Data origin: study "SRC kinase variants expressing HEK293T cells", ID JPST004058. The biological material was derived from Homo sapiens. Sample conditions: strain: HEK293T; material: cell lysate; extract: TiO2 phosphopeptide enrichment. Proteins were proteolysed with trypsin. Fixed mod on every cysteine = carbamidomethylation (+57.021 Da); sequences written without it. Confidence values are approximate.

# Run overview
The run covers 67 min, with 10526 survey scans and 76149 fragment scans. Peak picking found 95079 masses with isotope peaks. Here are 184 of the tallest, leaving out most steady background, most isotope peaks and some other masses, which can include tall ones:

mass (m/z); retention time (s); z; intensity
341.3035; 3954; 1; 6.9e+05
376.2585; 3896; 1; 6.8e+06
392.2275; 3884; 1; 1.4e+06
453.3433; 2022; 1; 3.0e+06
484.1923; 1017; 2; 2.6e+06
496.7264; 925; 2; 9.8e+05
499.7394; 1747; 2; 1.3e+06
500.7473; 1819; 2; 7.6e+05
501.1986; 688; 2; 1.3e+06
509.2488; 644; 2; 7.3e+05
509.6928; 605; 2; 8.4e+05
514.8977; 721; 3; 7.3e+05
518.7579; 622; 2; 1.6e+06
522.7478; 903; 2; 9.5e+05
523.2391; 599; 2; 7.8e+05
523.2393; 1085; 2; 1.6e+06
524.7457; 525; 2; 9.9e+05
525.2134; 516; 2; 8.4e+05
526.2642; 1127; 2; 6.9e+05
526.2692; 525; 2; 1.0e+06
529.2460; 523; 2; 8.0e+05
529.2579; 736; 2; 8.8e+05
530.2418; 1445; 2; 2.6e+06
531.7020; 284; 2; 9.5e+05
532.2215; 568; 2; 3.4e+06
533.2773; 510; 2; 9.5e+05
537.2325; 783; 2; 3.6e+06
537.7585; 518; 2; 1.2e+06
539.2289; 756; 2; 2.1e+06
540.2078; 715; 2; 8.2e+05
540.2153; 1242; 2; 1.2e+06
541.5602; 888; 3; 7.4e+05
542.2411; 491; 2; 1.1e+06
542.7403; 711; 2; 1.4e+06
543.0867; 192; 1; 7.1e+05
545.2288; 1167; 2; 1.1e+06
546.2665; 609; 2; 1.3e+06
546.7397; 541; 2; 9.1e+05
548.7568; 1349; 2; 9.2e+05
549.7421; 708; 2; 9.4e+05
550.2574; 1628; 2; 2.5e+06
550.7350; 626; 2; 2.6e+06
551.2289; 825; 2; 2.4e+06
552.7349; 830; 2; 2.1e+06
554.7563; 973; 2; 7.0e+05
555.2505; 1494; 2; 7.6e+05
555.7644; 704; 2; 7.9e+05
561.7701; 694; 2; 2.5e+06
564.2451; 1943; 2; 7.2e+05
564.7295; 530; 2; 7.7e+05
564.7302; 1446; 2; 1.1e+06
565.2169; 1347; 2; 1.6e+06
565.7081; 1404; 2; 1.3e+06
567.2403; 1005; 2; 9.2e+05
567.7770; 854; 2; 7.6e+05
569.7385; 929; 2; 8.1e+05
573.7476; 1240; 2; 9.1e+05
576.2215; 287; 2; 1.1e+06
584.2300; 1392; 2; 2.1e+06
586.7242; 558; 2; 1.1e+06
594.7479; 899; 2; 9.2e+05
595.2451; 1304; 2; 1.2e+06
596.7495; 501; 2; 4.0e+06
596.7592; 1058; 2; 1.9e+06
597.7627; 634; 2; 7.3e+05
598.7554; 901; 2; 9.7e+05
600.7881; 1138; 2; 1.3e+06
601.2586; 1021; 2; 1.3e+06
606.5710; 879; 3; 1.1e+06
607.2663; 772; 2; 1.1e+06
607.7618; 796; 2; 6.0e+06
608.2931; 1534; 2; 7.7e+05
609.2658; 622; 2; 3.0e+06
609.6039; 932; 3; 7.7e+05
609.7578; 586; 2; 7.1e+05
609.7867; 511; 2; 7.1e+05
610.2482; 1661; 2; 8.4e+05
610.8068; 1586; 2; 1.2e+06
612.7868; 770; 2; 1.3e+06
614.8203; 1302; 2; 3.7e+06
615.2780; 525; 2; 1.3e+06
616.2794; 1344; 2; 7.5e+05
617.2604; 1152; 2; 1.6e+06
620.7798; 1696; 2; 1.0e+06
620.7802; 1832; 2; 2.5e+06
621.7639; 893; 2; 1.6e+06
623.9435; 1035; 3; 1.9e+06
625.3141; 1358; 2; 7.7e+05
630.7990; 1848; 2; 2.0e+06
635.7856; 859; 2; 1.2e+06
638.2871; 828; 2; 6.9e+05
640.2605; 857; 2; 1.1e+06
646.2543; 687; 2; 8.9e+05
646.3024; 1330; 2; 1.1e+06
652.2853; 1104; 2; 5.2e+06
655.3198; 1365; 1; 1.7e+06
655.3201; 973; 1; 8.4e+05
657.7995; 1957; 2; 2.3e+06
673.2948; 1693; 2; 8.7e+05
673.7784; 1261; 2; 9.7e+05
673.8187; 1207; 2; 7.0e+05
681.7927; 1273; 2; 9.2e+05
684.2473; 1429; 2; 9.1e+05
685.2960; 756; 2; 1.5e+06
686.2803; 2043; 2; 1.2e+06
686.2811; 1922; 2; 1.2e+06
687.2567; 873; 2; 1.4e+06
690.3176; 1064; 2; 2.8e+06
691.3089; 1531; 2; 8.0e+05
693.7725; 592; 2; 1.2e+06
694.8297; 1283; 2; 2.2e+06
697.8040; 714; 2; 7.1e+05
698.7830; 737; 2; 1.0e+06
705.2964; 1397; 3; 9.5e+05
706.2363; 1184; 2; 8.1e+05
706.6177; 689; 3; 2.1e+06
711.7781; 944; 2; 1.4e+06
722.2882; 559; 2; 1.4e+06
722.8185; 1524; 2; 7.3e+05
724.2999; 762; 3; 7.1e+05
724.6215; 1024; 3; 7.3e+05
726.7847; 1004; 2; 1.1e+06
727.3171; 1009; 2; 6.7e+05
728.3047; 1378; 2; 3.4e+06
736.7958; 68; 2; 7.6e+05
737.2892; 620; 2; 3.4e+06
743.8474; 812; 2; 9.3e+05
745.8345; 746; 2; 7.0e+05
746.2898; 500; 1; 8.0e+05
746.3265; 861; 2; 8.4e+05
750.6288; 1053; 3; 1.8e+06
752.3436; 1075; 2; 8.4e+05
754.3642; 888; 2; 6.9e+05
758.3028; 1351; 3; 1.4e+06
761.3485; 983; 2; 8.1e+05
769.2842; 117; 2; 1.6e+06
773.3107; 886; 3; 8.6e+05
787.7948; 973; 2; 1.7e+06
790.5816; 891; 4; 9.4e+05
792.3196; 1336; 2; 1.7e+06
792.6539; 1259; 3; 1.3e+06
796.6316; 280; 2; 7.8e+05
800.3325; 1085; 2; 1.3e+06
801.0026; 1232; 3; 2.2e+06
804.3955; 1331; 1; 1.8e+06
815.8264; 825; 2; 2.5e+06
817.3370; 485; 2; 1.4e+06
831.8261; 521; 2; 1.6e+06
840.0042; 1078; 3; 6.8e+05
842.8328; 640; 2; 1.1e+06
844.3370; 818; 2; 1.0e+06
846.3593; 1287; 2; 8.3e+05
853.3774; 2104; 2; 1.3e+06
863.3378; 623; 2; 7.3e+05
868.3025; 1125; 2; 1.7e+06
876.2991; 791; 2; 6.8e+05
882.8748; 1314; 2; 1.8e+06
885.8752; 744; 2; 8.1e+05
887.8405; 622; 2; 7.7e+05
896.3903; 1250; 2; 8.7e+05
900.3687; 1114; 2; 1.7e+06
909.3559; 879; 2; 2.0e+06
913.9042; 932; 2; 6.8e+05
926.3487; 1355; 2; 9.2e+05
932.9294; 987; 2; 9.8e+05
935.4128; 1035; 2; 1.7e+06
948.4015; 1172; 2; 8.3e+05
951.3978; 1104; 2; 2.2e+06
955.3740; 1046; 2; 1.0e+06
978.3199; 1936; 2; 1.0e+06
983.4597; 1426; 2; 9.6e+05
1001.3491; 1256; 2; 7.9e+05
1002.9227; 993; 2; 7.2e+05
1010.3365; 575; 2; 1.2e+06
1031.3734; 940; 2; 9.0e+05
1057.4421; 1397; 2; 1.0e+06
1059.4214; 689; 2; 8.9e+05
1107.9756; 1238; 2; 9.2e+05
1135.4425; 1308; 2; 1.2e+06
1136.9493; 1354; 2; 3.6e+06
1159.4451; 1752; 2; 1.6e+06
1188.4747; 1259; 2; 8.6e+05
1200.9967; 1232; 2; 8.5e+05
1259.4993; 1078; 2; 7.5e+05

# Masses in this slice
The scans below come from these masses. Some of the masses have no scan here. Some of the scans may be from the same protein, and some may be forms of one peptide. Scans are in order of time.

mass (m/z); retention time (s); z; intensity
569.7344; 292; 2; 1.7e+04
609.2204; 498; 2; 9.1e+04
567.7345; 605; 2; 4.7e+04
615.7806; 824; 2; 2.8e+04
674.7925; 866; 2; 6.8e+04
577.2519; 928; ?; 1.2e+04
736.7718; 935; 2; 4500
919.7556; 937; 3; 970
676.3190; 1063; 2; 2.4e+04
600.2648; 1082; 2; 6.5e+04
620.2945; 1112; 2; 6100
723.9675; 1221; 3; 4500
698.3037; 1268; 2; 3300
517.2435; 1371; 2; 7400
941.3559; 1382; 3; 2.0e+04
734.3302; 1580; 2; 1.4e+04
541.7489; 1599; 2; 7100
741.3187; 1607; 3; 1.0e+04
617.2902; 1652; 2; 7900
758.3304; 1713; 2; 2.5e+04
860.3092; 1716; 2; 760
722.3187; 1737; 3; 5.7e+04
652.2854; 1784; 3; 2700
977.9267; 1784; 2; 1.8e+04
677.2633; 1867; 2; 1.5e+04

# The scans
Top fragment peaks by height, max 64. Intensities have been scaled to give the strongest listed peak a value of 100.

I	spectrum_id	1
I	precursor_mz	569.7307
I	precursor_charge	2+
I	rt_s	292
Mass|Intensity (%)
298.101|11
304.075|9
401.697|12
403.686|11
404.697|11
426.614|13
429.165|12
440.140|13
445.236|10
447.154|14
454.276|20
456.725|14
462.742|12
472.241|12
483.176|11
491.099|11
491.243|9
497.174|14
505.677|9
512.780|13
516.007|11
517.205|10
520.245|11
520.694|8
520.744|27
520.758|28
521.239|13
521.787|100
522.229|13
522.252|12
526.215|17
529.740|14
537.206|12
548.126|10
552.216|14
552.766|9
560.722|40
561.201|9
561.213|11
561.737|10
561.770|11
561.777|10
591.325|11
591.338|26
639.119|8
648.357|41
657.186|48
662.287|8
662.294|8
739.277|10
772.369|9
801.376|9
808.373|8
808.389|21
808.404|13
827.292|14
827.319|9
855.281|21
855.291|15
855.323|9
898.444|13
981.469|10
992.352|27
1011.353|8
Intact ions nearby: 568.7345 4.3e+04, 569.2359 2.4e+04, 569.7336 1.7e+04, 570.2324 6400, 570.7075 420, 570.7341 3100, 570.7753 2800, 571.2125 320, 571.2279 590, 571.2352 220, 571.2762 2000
Annotation: 404.697 (y(7)(2+)), 454.276 (y(4)), 491.099 (b(3)), 520.744 (precursor-H3PO4(2+)), 526.215 (y(8)(2+)), 548.126 (b(4)), 560.722 (precursor-H2O(2+)), 561.213 (precursor-NH3(2+)), 591.338 (y(5)), 648.357 (y(6)), 808.389 (y(7)), 827.292 (a(7)), 855.281 (b(7)), 992.352 (b(8))
Likeliest peptide: SY(ph)CGHGIHK
Confidence: 0.98
Protein: Methionine aminopeptidase 1 (METAP1, P53582)

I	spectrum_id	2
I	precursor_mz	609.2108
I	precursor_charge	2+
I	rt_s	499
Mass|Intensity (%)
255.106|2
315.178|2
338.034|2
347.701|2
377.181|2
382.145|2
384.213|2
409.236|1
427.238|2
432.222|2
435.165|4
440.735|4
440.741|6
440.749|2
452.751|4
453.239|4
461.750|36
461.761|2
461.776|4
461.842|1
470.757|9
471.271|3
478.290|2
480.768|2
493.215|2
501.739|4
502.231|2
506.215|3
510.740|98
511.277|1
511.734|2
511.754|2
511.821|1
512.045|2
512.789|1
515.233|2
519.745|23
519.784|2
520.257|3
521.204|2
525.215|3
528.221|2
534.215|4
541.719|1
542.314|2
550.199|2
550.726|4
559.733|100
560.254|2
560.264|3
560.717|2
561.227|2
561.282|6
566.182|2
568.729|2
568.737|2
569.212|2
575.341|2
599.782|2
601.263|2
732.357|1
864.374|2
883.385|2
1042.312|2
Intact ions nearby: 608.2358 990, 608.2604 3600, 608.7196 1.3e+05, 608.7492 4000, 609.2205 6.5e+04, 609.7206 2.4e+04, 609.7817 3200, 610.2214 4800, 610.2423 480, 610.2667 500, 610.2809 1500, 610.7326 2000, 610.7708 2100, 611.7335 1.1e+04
Annotation: 435.165 (y(7)-H3PO4(2+)), 534.215 (y(4))
Likeliest peptide: SYS(ph)EHDDER
Confidence: 0.35
Other contenders: S(ph)YSEHDDER 0.25; SY(ph)SEHDDER 0.25
Protein: Nuclear RNA export factor 1 (NXF1, Q9UBU9)

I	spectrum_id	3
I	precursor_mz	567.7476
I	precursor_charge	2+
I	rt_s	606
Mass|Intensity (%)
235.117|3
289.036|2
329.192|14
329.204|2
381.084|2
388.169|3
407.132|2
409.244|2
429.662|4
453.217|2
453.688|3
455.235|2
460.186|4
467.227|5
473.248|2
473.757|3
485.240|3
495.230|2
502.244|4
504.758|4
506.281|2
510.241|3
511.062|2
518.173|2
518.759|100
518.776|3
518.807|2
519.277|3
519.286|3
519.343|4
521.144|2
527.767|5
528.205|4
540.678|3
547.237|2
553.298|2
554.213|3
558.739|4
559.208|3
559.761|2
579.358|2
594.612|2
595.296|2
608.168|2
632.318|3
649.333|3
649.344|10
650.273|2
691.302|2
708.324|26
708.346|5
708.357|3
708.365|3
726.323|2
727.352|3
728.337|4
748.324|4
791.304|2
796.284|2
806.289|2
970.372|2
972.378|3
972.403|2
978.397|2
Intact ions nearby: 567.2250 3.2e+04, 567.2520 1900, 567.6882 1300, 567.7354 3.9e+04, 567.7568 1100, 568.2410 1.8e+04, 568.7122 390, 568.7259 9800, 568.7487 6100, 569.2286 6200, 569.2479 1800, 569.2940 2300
Annotation: 329.192 (y(3)), 388.169 (b(3)), 455.235 (y(5)-H3PO4), 467.227 (b(4)-H2O), 518.759 (precursor-H3PO4(2+)), 558.739 (precursor-H2O(2+)), 649.344 (y(7)-H3PO4), 650.273 (y(6)), 708.324 (b(7)-H3PO4), 806.289 (b(7))
Likeliest peptide: ACRPPGS(ph)PGR
Confidence: 0.90
Protein: Protein phosphatase 1 regulatory subunit 3D (PPP1R3D, O95685)

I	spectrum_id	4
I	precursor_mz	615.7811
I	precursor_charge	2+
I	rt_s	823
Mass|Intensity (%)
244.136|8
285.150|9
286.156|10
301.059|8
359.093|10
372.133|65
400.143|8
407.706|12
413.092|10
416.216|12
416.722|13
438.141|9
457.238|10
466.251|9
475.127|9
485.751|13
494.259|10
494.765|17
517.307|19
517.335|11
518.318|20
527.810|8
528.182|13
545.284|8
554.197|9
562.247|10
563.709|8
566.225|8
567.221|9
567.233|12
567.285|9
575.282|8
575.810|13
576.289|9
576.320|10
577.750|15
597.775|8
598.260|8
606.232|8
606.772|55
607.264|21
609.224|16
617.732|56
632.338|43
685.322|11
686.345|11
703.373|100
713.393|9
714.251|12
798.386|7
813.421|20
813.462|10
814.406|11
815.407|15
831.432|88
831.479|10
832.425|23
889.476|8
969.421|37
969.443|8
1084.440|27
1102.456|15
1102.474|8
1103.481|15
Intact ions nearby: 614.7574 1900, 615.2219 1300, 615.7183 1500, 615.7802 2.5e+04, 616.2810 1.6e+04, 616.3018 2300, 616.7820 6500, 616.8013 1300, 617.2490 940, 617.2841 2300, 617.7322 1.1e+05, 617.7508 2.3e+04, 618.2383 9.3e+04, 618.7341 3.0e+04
Annotation: 301.059 (b(2)), 372.133 (a(3)), 407.706 (y(7)-NH3(2+)), 416.216 (y(7)(2+)), 457.238 (y(8)-NH3(2+)), 485.751 (y(9)-NH3(2+)), 494.259 (y(9)(2+)), 517.307 (y(4)), 528.182 (b(4)), 606.772 (precursor-H2O(2+)), 607.264 (precursor-NH3(2+)), 632.338 (y(5)), 686.345 (y(6)-NH3), 703.373 (y(6)), 714.251 (b(6)), 813.421 (y(7)-H2O), 814.406 (y(7)-NH3), 831.432 (y(7)), 969.421 (b(8)), 1084.440 (b(9))
Likeliest peptide: Y(ph)GVQADRVDK
Confidence: 0.99
Protein: Src substrate cortactin (CTTN, Q14247)

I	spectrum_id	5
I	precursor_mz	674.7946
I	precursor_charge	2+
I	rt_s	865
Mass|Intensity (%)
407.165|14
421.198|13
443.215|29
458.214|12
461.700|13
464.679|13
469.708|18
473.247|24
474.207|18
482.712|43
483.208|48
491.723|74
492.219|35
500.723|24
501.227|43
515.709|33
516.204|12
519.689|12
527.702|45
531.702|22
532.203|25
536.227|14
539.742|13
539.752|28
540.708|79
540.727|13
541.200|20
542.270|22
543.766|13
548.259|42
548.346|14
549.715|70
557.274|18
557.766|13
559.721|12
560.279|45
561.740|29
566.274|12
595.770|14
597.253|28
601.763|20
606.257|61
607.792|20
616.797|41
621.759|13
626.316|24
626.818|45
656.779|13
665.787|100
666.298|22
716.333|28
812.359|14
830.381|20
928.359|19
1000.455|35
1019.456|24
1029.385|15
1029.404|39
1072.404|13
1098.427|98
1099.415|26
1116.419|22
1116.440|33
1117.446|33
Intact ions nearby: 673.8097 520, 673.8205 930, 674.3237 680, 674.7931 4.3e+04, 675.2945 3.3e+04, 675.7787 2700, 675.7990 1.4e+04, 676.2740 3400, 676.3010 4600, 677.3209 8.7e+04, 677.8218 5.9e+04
Annotation: 464.679 (b(9)(2+)), 473.247 (b(5)), 542.270 (b(6)-H2O), 549.715 (b(11)-H2O(2+)), 560.279 (b(6)), 566.274 (b(12)-H3PO4(2+)), 606.257 (b(12)-H2O(2+)), 665.787 (precursor-H2O(2+)), 716.333 (b(8)-H3PO4), 830.381 (b(9)-H3PO4), 928.359 (b(9)), 1029.404 (b(10)), 1098.427 (b(11)-H2O), 1099.415 (b(11)-NH3), 1116.440 (b(11)), 1117.446 (y(11)-H2O)
Likeliest peptide: RGSATSS(ph)SNTSLT
Confidence: 0.70
Other contenders: RGSATSSS(ph)NTSLT 0.25
Protein: Fibronectin type III and SPRY domain-containing protein 1 (FSD1, Q9BTV5)

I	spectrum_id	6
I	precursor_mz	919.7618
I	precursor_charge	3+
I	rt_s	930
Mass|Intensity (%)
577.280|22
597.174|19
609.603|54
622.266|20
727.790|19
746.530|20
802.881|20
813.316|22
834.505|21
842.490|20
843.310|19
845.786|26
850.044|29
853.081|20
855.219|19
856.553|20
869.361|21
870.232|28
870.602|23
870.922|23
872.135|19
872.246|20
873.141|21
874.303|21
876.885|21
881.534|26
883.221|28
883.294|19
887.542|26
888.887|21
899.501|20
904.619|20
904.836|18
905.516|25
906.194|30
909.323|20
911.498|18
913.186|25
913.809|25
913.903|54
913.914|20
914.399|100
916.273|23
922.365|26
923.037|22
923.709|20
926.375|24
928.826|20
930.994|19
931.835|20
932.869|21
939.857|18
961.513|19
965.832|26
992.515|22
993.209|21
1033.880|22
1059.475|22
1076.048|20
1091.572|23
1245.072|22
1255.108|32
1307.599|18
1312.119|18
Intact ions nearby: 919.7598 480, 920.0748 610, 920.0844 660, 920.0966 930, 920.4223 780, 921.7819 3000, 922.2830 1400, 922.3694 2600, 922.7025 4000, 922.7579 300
Annotation: none
Likeliest peptide: no peptide assigned

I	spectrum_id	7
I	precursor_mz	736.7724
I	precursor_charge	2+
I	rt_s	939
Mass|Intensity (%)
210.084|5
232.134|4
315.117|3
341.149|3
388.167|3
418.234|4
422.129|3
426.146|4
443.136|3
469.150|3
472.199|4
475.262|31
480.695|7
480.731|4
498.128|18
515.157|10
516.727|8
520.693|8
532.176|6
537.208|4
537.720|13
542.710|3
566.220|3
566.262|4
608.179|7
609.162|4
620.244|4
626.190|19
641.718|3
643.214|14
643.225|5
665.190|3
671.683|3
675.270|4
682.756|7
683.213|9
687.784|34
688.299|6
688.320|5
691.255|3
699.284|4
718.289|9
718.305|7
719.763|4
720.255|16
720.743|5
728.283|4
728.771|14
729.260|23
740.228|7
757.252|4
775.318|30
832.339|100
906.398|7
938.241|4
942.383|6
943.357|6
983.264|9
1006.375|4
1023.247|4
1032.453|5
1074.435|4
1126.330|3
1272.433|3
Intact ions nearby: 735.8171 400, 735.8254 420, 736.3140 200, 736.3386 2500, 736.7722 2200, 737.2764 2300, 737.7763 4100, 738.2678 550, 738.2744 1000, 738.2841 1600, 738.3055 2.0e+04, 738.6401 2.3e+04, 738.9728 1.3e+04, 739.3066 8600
Annotation: none
Likeliest peptide: no peptide assigned

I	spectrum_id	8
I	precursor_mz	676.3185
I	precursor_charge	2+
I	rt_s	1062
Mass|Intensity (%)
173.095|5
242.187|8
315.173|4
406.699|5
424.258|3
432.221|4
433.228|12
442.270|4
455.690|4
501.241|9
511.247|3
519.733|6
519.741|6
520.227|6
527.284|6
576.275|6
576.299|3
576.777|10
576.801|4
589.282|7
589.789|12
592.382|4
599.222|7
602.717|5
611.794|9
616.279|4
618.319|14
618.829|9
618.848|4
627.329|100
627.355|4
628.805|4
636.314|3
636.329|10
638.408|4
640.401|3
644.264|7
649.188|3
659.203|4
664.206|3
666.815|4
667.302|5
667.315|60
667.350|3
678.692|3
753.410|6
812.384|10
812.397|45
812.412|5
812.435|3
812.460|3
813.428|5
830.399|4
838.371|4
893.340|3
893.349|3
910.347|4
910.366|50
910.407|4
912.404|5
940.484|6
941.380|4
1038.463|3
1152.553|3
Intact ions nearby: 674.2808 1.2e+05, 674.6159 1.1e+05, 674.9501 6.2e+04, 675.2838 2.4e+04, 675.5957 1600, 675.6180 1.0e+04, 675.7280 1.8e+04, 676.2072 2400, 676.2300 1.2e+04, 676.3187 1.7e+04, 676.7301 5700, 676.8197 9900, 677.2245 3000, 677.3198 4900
Annotation: 173.095 (a(2)), 242.187 (LK internal), 406.699 (y(8)-H3PO4(2+)), 424.258 (b(4)-H2O), 432.221 (y(4)), 442.270 (b(4)), 455.690 (y(8)(2+)), 501.241 (y(5)-H3PO4), 519.733 (y(9)(2+)), 527.284 (y(10)-H3PO4(2+)), 576.275 (y(10)(2+)), 599.222 (y(5)), 611.794 (y(11)(2+)), 616.279 (y(6)-H3PO4), 627.329 (precursor-H3PO4(2+)), 667.315 (precursor-H2O(2+)), 753.410 (b(7)), 812.384 (y(8)-H3PO4), 893.340 (y(8)-NH3), 910.366 (y(8)), 940.484 (y(9)-H3PO4), 1038.463 (y(9))
Likeliest peptide: EALKPVDS(ph)GEAR
Confidence: 0.99
Protein: Elongator complex protein 6 (ELP6, Q0PNE2)

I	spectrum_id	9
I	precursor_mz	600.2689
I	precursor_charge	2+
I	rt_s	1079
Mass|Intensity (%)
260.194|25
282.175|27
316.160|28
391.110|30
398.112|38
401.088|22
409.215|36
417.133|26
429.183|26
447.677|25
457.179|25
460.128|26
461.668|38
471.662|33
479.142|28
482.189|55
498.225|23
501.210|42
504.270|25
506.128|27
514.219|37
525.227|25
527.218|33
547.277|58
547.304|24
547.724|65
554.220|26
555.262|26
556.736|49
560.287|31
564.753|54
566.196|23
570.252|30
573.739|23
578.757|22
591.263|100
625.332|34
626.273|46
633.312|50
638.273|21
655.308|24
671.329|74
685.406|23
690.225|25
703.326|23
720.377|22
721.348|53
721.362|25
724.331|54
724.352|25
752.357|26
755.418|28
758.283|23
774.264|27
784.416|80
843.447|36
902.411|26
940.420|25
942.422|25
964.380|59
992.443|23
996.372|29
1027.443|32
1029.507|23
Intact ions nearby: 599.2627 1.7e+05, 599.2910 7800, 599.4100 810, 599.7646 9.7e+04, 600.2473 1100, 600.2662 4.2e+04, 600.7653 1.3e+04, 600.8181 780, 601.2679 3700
Annotation: 260.194 (y(2)), 398.112 (b(3)-H2O), 461.668 (b(7)-H2O(2+)), 514.219 (y(7)(2+)), 525.227 (IHNC internal), 527.218 (b(8)(2+)), 564.753 (y(8)(2+)), 591.263 (precursor-H2O(2+)), 671.329 (y(5)), 784.416 (y(6)), 1027.443 (y(7))
Likeliest peptide: ATY(ph)IHNCLK
Confidence: 0.99
Protein: Vacuolar protein sorting-associated protein VTA1 homolog (VTA1, Q9NP79)

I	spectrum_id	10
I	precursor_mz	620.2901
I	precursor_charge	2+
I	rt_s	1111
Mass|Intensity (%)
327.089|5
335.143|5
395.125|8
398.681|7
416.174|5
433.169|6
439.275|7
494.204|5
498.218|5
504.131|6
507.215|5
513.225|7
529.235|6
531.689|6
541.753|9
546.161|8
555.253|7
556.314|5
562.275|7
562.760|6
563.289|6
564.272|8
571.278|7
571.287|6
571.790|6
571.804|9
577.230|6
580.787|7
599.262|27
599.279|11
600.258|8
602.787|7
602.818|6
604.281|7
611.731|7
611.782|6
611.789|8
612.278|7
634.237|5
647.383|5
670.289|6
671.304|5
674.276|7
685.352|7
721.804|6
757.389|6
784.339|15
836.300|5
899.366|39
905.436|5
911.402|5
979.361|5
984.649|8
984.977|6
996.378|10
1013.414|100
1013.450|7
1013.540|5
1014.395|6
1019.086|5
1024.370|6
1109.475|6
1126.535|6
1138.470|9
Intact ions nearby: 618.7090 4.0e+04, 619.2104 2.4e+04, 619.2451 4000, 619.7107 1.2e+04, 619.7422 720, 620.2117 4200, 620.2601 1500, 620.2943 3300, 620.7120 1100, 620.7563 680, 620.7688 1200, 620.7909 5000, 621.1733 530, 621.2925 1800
Annotation: 498.218 (y(3)), 507.215 (y(8)(2+)), 599.262 (y(4)), 611.782 (precursor-NH3(2+)), 612.278 (precursor-NH3(2+) iso1), 670.289 (y(5)), 784.339 (y(6)), 899.366 (y(7)), 905.436 (b(8)), 996.378 (y(8)-NH3), 1013.414 (y(8)), 1109.475 (y(9)-NH3)
Likeliest peptide: IINDNATYCR
Confidence: 0.90
Protein: Nucleolar protein 56 (NOP56, O00567)

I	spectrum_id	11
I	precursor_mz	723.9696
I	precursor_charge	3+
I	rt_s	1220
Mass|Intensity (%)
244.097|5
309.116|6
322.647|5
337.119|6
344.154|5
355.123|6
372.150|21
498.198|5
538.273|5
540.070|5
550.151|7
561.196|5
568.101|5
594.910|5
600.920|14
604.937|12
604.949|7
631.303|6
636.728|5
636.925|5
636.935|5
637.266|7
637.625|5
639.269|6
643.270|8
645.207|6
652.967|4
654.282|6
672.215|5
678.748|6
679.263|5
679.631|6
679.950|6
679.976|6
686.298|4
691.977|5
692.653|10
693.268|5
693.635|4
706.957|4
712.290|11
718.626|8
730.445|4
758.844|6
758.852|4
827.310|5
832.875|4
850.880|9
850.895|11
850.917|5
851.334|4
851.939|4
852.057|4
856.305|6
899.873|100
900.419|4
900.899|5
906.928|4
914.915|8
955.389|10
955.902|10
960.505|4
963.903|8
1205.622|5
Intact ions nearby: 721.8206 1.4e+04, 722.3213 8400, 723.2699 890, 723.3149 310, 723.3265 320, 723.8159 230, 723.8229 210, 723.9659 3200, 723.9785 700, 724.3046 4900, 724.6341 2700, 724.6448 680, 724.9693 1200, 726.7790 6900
Annotation: 244.097 (b(2)), 344.154 (a(3)), 355.123 (b(3)-NH3), 372.150 (b(3)), 538.273 (y(10)(2+)), 631.303 (y(12)(2+)), 730.445 (y(7)), 758.844 (y(15)-H3PO4(2+)), 850.880 (y(17)-H3PO4(2+)), 851.334 (y(16)(2+)), 899.873 (y(17)(2+)), 914.915 (y(18)-H3PO4(2+)), 955.389 (y(18)-NH3(2+)), 960.505 (y(9)), 963.903 (y(18)(2+))
Likeliest peptide: DQQPSGS(ph)EGEDDDAEAALKK
Confidence: 0.85
Protein: THUMP domain-containing protein 1 (THUMPD1, Q9NXG2)

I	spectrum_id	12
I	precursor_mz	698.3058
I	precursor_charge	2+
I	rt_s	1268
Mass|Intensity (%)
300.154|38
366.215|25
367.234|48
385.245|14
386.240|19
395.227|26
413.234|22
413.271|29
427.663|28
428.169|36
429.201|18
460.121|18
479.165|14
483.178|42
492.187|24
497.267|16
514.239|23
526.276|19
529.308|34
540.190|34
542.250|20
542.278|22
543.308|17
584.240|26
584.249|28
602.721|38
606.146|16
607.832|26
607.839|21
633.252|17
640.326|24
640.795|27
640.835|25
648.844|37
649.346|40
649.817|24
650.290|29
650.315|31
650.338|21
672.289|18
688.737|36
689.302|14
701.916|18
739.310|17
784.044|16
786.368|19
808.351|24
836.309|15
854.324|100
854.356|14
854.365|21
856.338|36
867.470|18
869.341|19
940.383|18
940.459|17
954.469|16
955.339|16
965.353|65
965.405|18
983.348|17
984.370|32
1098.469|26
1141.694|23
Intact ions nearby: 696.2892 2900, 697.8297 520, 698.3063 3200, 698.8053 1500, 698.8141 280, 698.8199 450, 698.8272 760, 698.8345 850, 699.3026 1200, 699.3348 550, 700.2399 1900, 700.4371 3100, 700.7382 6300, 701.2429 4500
Annotation: 300.154 (b(3)), 385.245 (a(4)), 395.227 (b(4)-H2O), 413.234 (b(4)), 427.663 (y(6)(2+)), 483.178 (y(7)-H2O(2+)), 492.187 (y(7)(2+)), 514.239 (y(4)), 542.278 (b(5)), 584.249 (y(9)(2+)), 633.252 (y(10)-NH3(2+)), 689.302 (precursor-H2O(2+)), 836.309 (y(6)-H2O), 854.324 (y(6)), 965.353 (y(7)-H2O), 983.348 (y(7))
Likeliest peptide: LDAIEPY(ph)HSDR
Confidence: 0.98
Protein: Ankyrin repeat domain-containing protein 11 (ANKRD11, Q6UB99)

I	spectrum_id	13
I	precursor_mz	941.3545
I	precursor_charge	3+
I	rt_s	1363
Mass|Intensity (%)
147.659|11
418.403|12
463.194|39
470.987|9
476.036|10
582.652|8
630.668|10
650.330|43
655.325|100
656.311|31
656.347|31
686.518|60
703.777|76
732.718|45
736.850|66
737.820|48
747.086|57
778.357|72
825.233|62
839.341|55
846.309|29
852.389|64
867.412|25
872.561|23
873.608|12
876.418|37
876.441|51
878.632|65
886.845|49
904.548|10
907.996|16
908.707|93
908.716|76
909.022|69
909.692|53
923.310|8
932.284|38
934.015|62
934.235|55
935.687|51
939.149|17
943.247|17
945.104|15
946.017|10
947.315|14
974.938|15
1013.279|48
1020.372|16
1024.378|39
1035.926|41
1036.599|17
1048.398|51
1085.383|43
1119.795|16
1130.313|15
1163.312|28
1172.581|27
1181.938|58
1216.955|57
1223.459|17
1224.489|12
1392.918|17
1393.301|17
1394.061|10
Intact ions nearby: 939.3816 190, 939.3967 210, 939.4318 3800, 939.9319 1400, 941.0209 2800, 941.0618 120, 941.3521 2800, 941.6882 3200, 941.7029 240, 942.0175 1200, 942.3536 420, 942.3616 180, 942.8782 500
Annotation: none
Likeliest peptide: unknown

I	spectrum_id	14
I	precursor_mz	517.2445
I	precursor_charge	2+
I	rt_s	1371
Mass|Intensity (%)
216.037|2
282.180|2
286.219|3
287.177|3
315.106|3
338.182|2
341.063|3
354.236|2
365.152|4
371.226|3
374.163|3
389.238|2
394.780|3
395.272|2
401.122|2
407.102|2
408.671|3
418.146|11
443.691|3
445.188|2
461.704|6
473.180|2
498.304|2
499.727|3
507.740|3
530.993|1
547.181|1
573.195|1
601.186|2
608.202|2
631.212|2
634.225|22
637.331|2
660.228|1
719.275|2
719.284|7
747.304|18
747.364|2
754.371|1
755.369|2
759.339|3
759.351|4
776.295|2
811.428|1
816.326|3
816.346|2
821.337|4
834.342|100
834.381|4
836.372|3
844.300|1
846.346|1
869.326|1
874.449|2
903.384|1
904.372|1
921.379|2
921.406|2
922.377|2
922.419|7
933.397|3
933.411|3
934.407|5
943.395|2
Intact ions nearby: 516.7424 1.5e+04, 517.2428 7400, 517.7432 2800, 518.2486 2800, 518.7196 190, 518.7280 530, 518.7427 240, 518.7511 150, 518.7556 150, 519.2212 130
Annotation: 365.152 (y(5)-H2O(2+)), 374.163 (y(5)(2+)), 401.122 (y(2)-NH3), 408.671 (y(6)-H2O(2+)), 418.146 (y(2)), 507.740 (precursor-H2O(2+)), 547.181 (y(3)), 573.195 (LSEY(ph) internal), 634.225 (y(4)), 747.304 (y(5)), 816.326 (y(6)-H2O), 834.342 (y(6)), 933.411 (y(7)), 934.407 (y(7) iso1)
Likeliest peptide: VVSLSEY(ph)R via the M+1 peak
Confidence: 0.95
Protein: Nucleolar protein 56 (NOP56, O00567)

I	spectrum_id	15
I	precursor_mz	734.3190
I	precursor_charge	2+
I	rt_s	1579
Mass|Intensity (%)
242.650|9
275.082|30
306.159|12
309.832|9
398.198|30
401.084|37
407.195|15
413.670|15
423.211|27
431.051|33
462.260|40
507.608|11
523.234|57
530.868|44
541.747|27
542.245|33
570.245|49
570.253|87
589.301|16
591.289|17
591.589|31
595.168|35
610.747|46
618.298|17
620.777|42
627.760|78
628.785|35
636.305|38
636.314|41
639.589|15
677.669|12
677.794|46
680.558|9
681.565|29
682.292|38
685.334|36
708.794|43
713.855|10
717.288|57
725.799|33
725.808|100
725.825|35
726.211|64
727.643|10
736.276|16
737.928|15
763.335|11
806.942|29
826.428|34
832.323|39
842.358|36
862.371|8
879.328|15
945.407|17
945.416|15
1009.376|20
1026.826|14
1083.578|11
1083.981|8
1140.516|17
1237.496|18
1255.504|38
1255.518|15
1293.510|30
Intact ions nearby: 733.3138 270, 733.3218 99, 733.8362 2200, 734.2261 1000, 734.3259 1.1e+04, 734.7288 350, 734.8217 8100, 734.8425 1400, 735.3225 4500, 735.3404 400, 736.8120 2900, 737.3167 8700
Annotation: 523.234 (b(5)), 541.747 (y(8)(2+)), 542.245 (y(8)(2+) iso1), 570.245 (y(9)(2+)), 589.301 (y(5)), 618.298 (b(6)-H2O), 627.760 (y(10)(2+)), 636.314 (b(6)), 685.334 (precursor-H3PO4(2+)), 725.808 (precursor-NH3(2+)), 832.323 (y(6)), 879.328 (b(7)), 945.407 (y(7)), 1237.496 (y(10)-NH3), 1293.510 (b(11))
Likeliest peptide: NVDGHLY(ph)ELDGR
Confidence: 0.99
Protein: Ubiquitin carboxyl-terminal hydrolase isozyme L1 (UCHL1, P09936)

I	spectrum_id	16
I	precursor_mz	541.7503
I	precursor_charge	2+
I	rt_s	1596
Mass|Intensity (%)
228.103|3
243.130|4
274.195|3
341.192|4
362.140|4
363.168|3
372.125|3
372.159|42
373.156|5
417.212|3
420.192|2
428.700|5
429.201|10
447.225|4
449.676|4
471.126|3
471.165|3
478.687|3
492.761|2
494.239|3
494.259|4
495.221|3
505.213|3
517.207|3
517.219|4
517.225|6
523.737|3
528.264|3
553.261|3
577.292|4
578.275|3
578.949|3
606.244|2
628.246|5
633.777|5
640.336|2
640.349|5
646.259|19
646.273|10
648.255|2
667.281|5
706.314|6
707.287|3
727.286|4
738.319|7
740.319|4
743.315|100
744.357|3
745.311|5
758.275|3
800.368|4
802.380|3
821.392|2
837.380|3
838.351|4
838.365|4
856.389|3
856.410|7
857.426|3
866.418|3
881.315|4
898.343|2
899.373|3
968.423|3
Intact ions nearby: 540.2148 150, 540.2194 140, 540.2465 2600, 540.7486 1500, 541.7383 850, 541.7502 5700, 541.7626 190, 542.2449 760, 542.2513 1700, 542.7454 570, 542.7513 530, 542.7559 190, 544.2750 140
Annotation: 372.159 (y(5)(2+)), 420.192 (y(6)-NH3(2+)), 428.700 (y(6)(2+)), 492.761 (precursor-H3PO4(2+)), 517.219 (y(3)), 628.246 (y(4)-H2O), 646.259 (y(4)), 743.315 (y(5)), 856.389 (y(6))
Likeliest peptide: EPLPEY(ph)VR
Confidence: 0.98
Protein: RNA-binding protein NOB1 (NOB1, Q9ULX3)

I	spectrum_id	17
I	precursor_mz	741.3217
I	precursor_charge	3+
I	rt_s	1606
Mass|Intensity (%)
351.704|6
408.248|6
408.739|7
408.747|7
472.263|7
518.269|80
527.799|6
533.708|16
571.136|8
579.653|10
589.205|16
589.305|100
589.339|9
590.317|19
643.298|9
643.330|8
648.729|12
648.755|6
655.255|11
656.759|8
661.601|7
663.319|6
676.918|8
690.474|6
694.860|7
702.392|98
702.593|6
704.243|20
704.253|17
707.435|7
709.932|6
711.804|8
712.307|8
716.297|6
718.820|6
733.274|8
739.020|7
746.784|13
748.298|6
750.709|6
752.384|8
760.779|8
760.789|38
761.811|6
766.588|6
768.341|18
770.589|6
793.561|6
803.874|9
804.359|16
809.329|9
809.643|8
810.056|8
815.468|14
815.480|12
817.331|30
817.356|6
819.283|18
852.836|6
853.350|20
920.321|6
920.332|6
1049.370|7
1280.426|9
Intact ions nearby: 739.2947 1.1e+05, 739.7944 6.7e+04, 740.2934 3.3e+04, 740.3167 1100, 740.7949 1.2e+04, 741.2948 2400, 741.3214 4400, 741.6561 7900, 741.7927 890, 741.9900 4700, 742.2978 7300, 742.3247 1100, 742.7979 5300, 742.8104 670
Annotation: 351.704 (y(7)(2+)), 408.248 (y(8)(2+)), 472.263 (y(9)(2+)), 518.269 (y(5)), 533.708 (b(9)-H3PO4(2+)), 589.305 (y(6)), 643.298 (y(12)-NH3(2+)), 655.255 (b(11)-H3PO4(2+)), 702.392 (y(7)), 704.243 (b(11)(2+)), 711.804 (b(12)-H3PO4(2+)), 712.307 (b(12)-H3PO4(2+) iso1), 760.789 (b(12)(2+)), 768.341 (b(13)-H3PO4(2+)), 803.874 (b(14)-H3PO4(2+)), 815.468 (y(8)), 817.331 (b(13)(2+)), 819.283 (b(6)), 852.836 (b(14)(2+)), 920.332 (b(7)), 1049.370 (b(8))
Likeliest peptide: S(ph)RTS(ph)VQTEDDQLIAGQSAR
Confidence: 0.60
Other contenders: S(ph)RT(ph)SVQTEDDQLIAGQSAR 0.20; SRT(ph)S(ph)VQTEDDQLIAGQSAR 0.15
Protein: Catenin alpha-1 (CTNNA1, P35221) (or a close relative)

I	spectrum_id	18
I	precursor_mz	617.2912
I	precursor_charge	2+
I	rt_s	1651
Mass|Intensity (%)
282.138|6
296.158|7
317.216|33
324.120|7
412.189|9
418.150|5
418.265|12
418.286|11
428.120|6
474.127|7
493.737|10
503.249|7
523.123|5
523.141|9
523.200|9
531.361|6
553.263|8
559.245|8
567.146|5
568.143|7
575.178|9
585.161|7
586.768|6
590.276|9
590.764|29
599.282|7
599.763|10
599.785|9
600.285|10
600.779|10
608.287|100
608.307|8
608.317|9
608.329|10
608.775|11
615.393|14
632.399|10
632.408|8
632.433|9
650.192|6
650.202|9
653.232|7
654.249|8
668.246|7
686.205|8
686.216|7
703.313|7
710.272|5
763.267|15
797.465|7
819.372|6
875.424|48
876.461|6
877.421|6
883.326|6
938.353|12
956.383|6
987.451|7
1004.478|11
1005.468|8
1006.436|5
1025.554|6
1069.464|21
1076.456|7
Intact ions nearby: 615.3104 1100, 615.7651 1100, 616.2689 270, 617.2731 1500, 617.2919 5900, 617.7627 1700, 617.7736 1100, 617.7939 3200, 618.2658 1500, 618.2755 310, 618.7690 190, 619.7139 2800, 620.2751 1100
Annotation: 317.216 (y(3)), 418.265 (y(4)), 474.127 (TEY(ph) internal), 493.737 (y(8)-H2O(2+)), 553.263 (y(9)(2+)), 575.178 (TEY(ph)T internal), 585.161 (b(4)-NH3), 608.287 (precursor-H2O(2+)), 608.775 (precursor-NH3(2+)), 632.399 (y(6)), 686.205 (b(5)-NH3), 875.424 (y(7)), 956.383 (b(8)-H2O), 987.451 (y(8)-NH3), 1004.478 (y(8)), 1069.464 (b(9)-H2O)
Likeliest peptide: QTEY(ph)TLTGLK
Confidence: 0.99
Protein: Fibronectin type III and SPRY domain-containing protein 1 (FSD1, Q9BTV5)

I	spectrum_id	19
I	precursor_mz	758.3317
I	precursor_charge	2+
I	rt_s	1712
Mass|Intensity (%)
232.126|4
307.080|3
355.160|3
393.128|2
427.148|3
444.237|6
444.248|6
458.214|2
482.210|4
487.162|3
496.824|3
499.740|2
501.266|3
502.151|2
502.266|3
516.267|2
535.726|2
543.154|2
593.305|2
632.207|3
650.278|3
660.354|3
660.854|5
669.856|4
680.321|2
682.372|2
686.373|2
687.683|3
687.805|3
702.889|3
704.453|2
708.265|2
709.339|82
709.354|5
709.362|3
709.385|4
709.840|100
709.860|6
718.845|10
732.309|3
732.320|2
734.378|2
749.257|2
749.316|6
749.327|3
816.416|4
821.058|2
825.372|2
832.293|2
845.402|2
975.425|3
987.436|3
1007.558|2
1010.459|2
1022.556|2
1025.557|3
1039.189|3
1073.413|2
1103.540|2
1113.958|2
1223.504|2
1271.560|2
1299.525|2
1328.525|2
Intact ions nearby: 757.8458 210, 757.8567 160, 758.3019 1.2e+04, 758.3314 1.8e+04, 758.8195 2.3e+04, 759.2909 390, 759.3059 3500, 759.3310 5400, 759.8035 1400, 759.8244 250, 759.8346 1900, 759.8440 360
Annotation: 307.080 (b(2)-NH3), 393.128 (b(3)-H3PO4), 444.248 (y(4)), 686.373 (y(6)), 709.339 (precursor-H3PO4(2+)), 732.309 (b(6)-H3PO4), 749.327 (precursor-H2O(2+)), 845.402 (b(7)-H3PO4), 1007.558 (y(9)-H2O), 1025.557 (y(9)), 1271.560 (b(11)-H3PO4)
Likeliest peptide: S(ph)RS(ph)PLELEPEAK
Confidence: 0.90
Protein: DNA damage-binding protein 2 (DDB2, Q92466)

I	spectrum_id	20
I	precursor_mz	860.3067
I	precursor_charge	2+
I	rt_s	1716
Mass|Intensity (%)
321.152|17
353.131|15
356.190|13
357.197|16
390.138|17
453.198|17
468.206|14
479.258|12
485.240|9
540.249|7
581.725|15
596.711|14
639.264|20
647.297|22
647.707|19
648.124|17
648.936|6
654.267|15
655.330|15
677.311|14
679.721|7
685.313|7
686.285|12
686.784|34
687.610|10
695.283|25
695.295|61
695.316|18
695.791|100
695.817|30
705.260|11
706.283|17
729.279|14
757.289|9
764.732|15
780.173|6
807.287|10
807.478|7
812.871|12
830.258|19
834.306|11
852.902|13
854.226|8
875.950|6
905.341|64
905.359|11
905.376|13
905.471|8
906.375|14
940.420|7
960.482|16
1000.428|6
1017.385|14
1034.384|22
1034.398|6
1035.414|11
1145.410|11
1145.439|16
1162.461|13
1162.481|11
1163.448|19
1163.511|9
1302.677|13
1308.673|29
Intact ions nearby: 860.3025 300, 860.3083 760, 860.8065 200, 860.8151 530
Annotation: 390.138 (y(2)), 705.260 (y(4)), 834.306 (y(5)), 905.341 (y(6)), 1034.384 (y(7)-H2O)
Likeliest peptide: SLGENS(ph)M(ox)AEEWY(ph)K
Confidence: 0.55
Other contenders: S(ph)LGENSM(ox)AEEWY(ph)K 0.35
Protein: Protein O-mannosyl-transferase TMTC1 (TMTC1, Q8IUR5)

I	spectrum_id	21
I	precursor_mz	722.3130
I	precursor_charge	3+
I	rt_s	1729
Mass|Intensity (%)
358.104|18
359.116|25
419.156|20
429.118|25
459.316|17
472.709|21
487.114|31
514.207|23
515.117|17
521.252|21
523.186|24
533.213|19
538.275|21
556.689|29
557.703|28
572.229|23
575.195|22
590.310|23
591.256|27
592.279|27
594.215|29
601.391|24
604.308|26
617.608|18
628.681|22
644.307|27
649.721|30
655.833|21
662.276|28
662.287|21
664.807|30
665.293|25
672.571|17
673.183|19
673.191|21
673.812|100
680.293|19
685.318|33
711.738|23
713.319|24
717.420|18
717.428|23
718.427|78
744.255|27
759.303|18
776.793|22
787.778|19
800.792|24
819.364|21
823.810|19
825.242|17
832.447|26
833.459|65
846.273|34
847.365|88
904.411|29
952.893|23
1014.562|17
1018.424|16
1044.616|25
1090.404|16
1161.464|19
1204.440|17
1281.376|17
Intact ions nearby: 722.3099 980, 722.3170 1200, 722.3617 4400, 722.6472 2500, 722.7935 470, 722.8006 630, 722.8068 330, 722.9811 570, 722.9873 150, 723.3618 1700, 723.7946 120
Annotation: 538.275 (y(10)(2+)), 717.428 (y(7)), 759.303 (b(7)-NH3), 847.365 (b(8)), 1090.404 (b(9)), 1204.440 (b(10))
Likeliest peptide: IMDSSQNAY(ph)NEDTSALVAR
Confidence: 0.90
Protein: DNA replication complex GINS protein PSF3 (GINS3, Q9BRX5)

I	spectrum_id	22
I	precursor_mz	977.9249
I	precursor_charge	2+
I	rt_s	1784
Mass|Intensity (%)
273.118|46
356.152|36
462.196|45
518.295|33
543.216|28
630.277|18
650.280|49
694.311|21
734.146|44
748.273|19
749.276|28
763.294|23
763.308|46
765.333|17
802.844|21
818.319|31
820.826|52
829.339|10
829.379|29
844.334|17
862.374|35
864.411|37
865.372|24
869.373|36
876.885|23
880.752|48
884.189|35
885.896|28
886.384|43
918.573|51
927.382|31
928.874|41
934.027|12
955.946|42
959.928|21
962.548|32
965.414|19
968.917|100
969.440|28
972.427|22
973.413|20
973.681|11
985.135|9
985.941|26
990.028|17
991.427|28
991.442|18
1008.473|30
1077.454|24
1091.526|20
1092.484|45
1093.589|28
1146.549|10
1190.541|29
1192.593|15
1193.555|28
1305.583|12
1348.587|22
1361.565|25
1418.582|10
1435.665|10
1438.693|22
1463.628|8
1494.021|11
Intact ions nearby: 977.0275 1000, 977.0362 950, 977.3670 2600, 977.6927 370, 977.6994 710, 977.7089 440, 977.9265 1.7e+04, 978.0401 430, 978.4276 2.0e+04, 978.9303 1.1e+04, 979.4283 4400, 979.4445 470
Annotation: 273.118 (b(3)), 356.152 (b(4)-H2O), 650.280 (b(6)), 748.273 (b(7)-NH3), 763.308 (y(6)), 862.374 (y(7)), 876.885 (y(15)-NH3(2+)), 965.414 (b(9)), 968.917 (precursor-H2O(2+)), 972.427 (y(8)-H2O), 973.413 (y(8)-NH3), 1190.541 (y(10)), 1305.583 (y(11)), 1348.587 (b(13)-H2O)
Likeliest peptide: NASTFEDVTQVSSAY(ph)QK
Confidence: 0.85
Protein: Src substrate cortactin (CTTN, Q14247)

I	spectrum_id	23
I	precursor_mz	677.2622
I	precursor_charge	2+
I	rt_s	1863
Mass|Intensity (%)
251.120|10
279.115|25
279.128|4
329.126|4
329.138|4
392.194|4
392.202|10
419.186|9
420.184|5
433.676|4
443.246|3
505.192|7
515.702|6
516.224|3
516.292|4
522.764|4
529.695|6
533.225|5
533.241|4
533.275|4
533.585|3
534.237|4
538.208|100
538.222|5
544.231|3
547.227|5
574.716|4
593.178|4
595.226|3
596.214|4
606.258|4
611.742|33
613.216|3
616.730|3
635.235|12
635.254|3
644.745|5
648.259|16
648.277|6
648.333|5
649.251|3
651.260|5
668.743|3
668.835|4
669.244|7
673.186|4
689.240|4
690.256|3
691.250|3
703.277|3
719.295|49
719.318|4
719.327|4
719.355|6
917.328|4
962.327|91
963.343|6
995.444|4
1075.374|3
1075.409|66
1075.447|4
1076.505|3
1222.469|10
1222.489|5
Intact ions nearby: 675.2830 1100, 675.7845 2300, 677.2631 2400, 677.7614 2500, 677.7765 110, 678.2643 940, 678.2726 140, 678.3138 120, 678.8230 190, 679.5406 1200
Annotation: 251.120 (a(2)), 279.115 (b(2)), 392.202 (b(3)), 419.186 (y(3)), 529.695 (y(8)-NH3(2+)), 533.225 (y(4)), 538.208 (y(8)(2+)), 611.742 (y(9)(2+)), 635.235 (b(4)), 648.259 (y(5)), 668.743 (precursor-NH3(2+)), 719.295 (y(6)), 917.328 (b(7)-H2O), 962.327 (y(7)), 1075.409 (y(8)), 1222.469 (y(9))
Likeliest peptide: MFLY(ph)ADNEDR
Confidence: 0.99
Protein: Vacuolar protein sorting-associated protein VTA1 homolog (VTA1, Q9NP79)

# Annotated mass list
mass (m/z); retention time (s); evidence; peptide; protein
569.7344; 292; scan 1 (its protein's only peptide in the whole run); SY(ph)CGHGIHK; METAP1 (rests on one peptide)
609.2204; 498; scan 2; SYS(ph)EHDDER (site uncertain); NXF1
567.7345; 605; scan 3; ACRPPGS(ph)PGR; PPP1R3D
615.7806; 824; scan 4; Y(ph)GVQADRVDK; CTTN
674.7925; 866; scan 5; RGSATSS(ph)SNTSLT (site uncertain); FSD1
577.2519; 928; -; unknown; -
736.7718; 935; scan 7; unknown; -
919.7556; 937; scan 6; unknown; -
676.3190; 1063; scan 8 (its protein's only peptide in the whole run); EALKPVDS(ph)GEAR; ELP6 (rests on one peptide)
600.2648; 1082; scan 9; ATY(ph)IHNCLK; VTA1
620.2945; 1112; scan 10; IINDNATYCR; NOP56
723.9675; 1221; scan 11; DQQPSGS(ph)EGEDDDAEAALKK; THUMPD1
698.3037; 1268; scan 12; LDAIEPY(ph)HSDR; ANKRD11
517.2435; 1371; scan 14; VVSLSEY(ph)R via the M+1 peak; NOP56
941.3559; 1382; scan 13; unknown; -
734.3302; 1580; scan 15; NVDGHLY(ph)ELDGR; UCHL1
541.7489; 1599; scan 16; EPLPEY(ph)VR; NOB1
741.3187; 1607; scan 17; S(ph)RTS(ph)VQTEDDQLIAGQSAR (site uncertain); CTNNA1 (or a close relative)
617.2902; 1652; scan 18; QTEY(ph)TLTGLK; FSD1
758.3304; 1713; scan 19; S(ph)RS(ph)PLELEPEAK; DDB2
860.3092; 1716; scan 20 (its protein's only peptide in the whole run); SLGENS(ph)M(ox)AEEWY(ph)K (site uncertain); TMTC1 (rests on one peptide)
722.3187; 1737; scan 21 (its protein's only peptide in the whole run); IMDSSQNAY(ph)NEDTSALVAR; GINS3 (rests on one peptide)
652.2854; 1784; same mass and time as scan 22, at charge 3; NASTFEDVTQVSSAY(ph)QK; CTTN
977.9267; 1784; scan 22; NASTFEDVTQVSSAY(ph)QK; CTTN
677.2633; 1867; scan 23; MFLY(ph)ADNEDR; VTA1

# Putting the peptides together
- Scans 4 and 22: 2 peptides of Src substrate cortactin (CTTN, Q14247). These scans cover residues 162-171 and 320-336 of its 550 residues.
- Scans 5 and 18: 2 peptides of Fibronectin type III and SPRY domain-containing protein 1 (FSD1, Q9BTV5). These scans cover residues 227-236 and 484-496 of its 496 residues.
- Scans 9 and 23: 2 peptides of Vacuolar protein sorting-associated protein VTA1 homolog (VTA1, Q9NP79). These scans cover residues 97-106 and 149-157 of its 307 residues.
- Scans 10 and 14: 2 peptides of Nucleolar protein 56 (NOP56, O00567). These scans cover residues 203-212 and 271-278 of its 594 residues.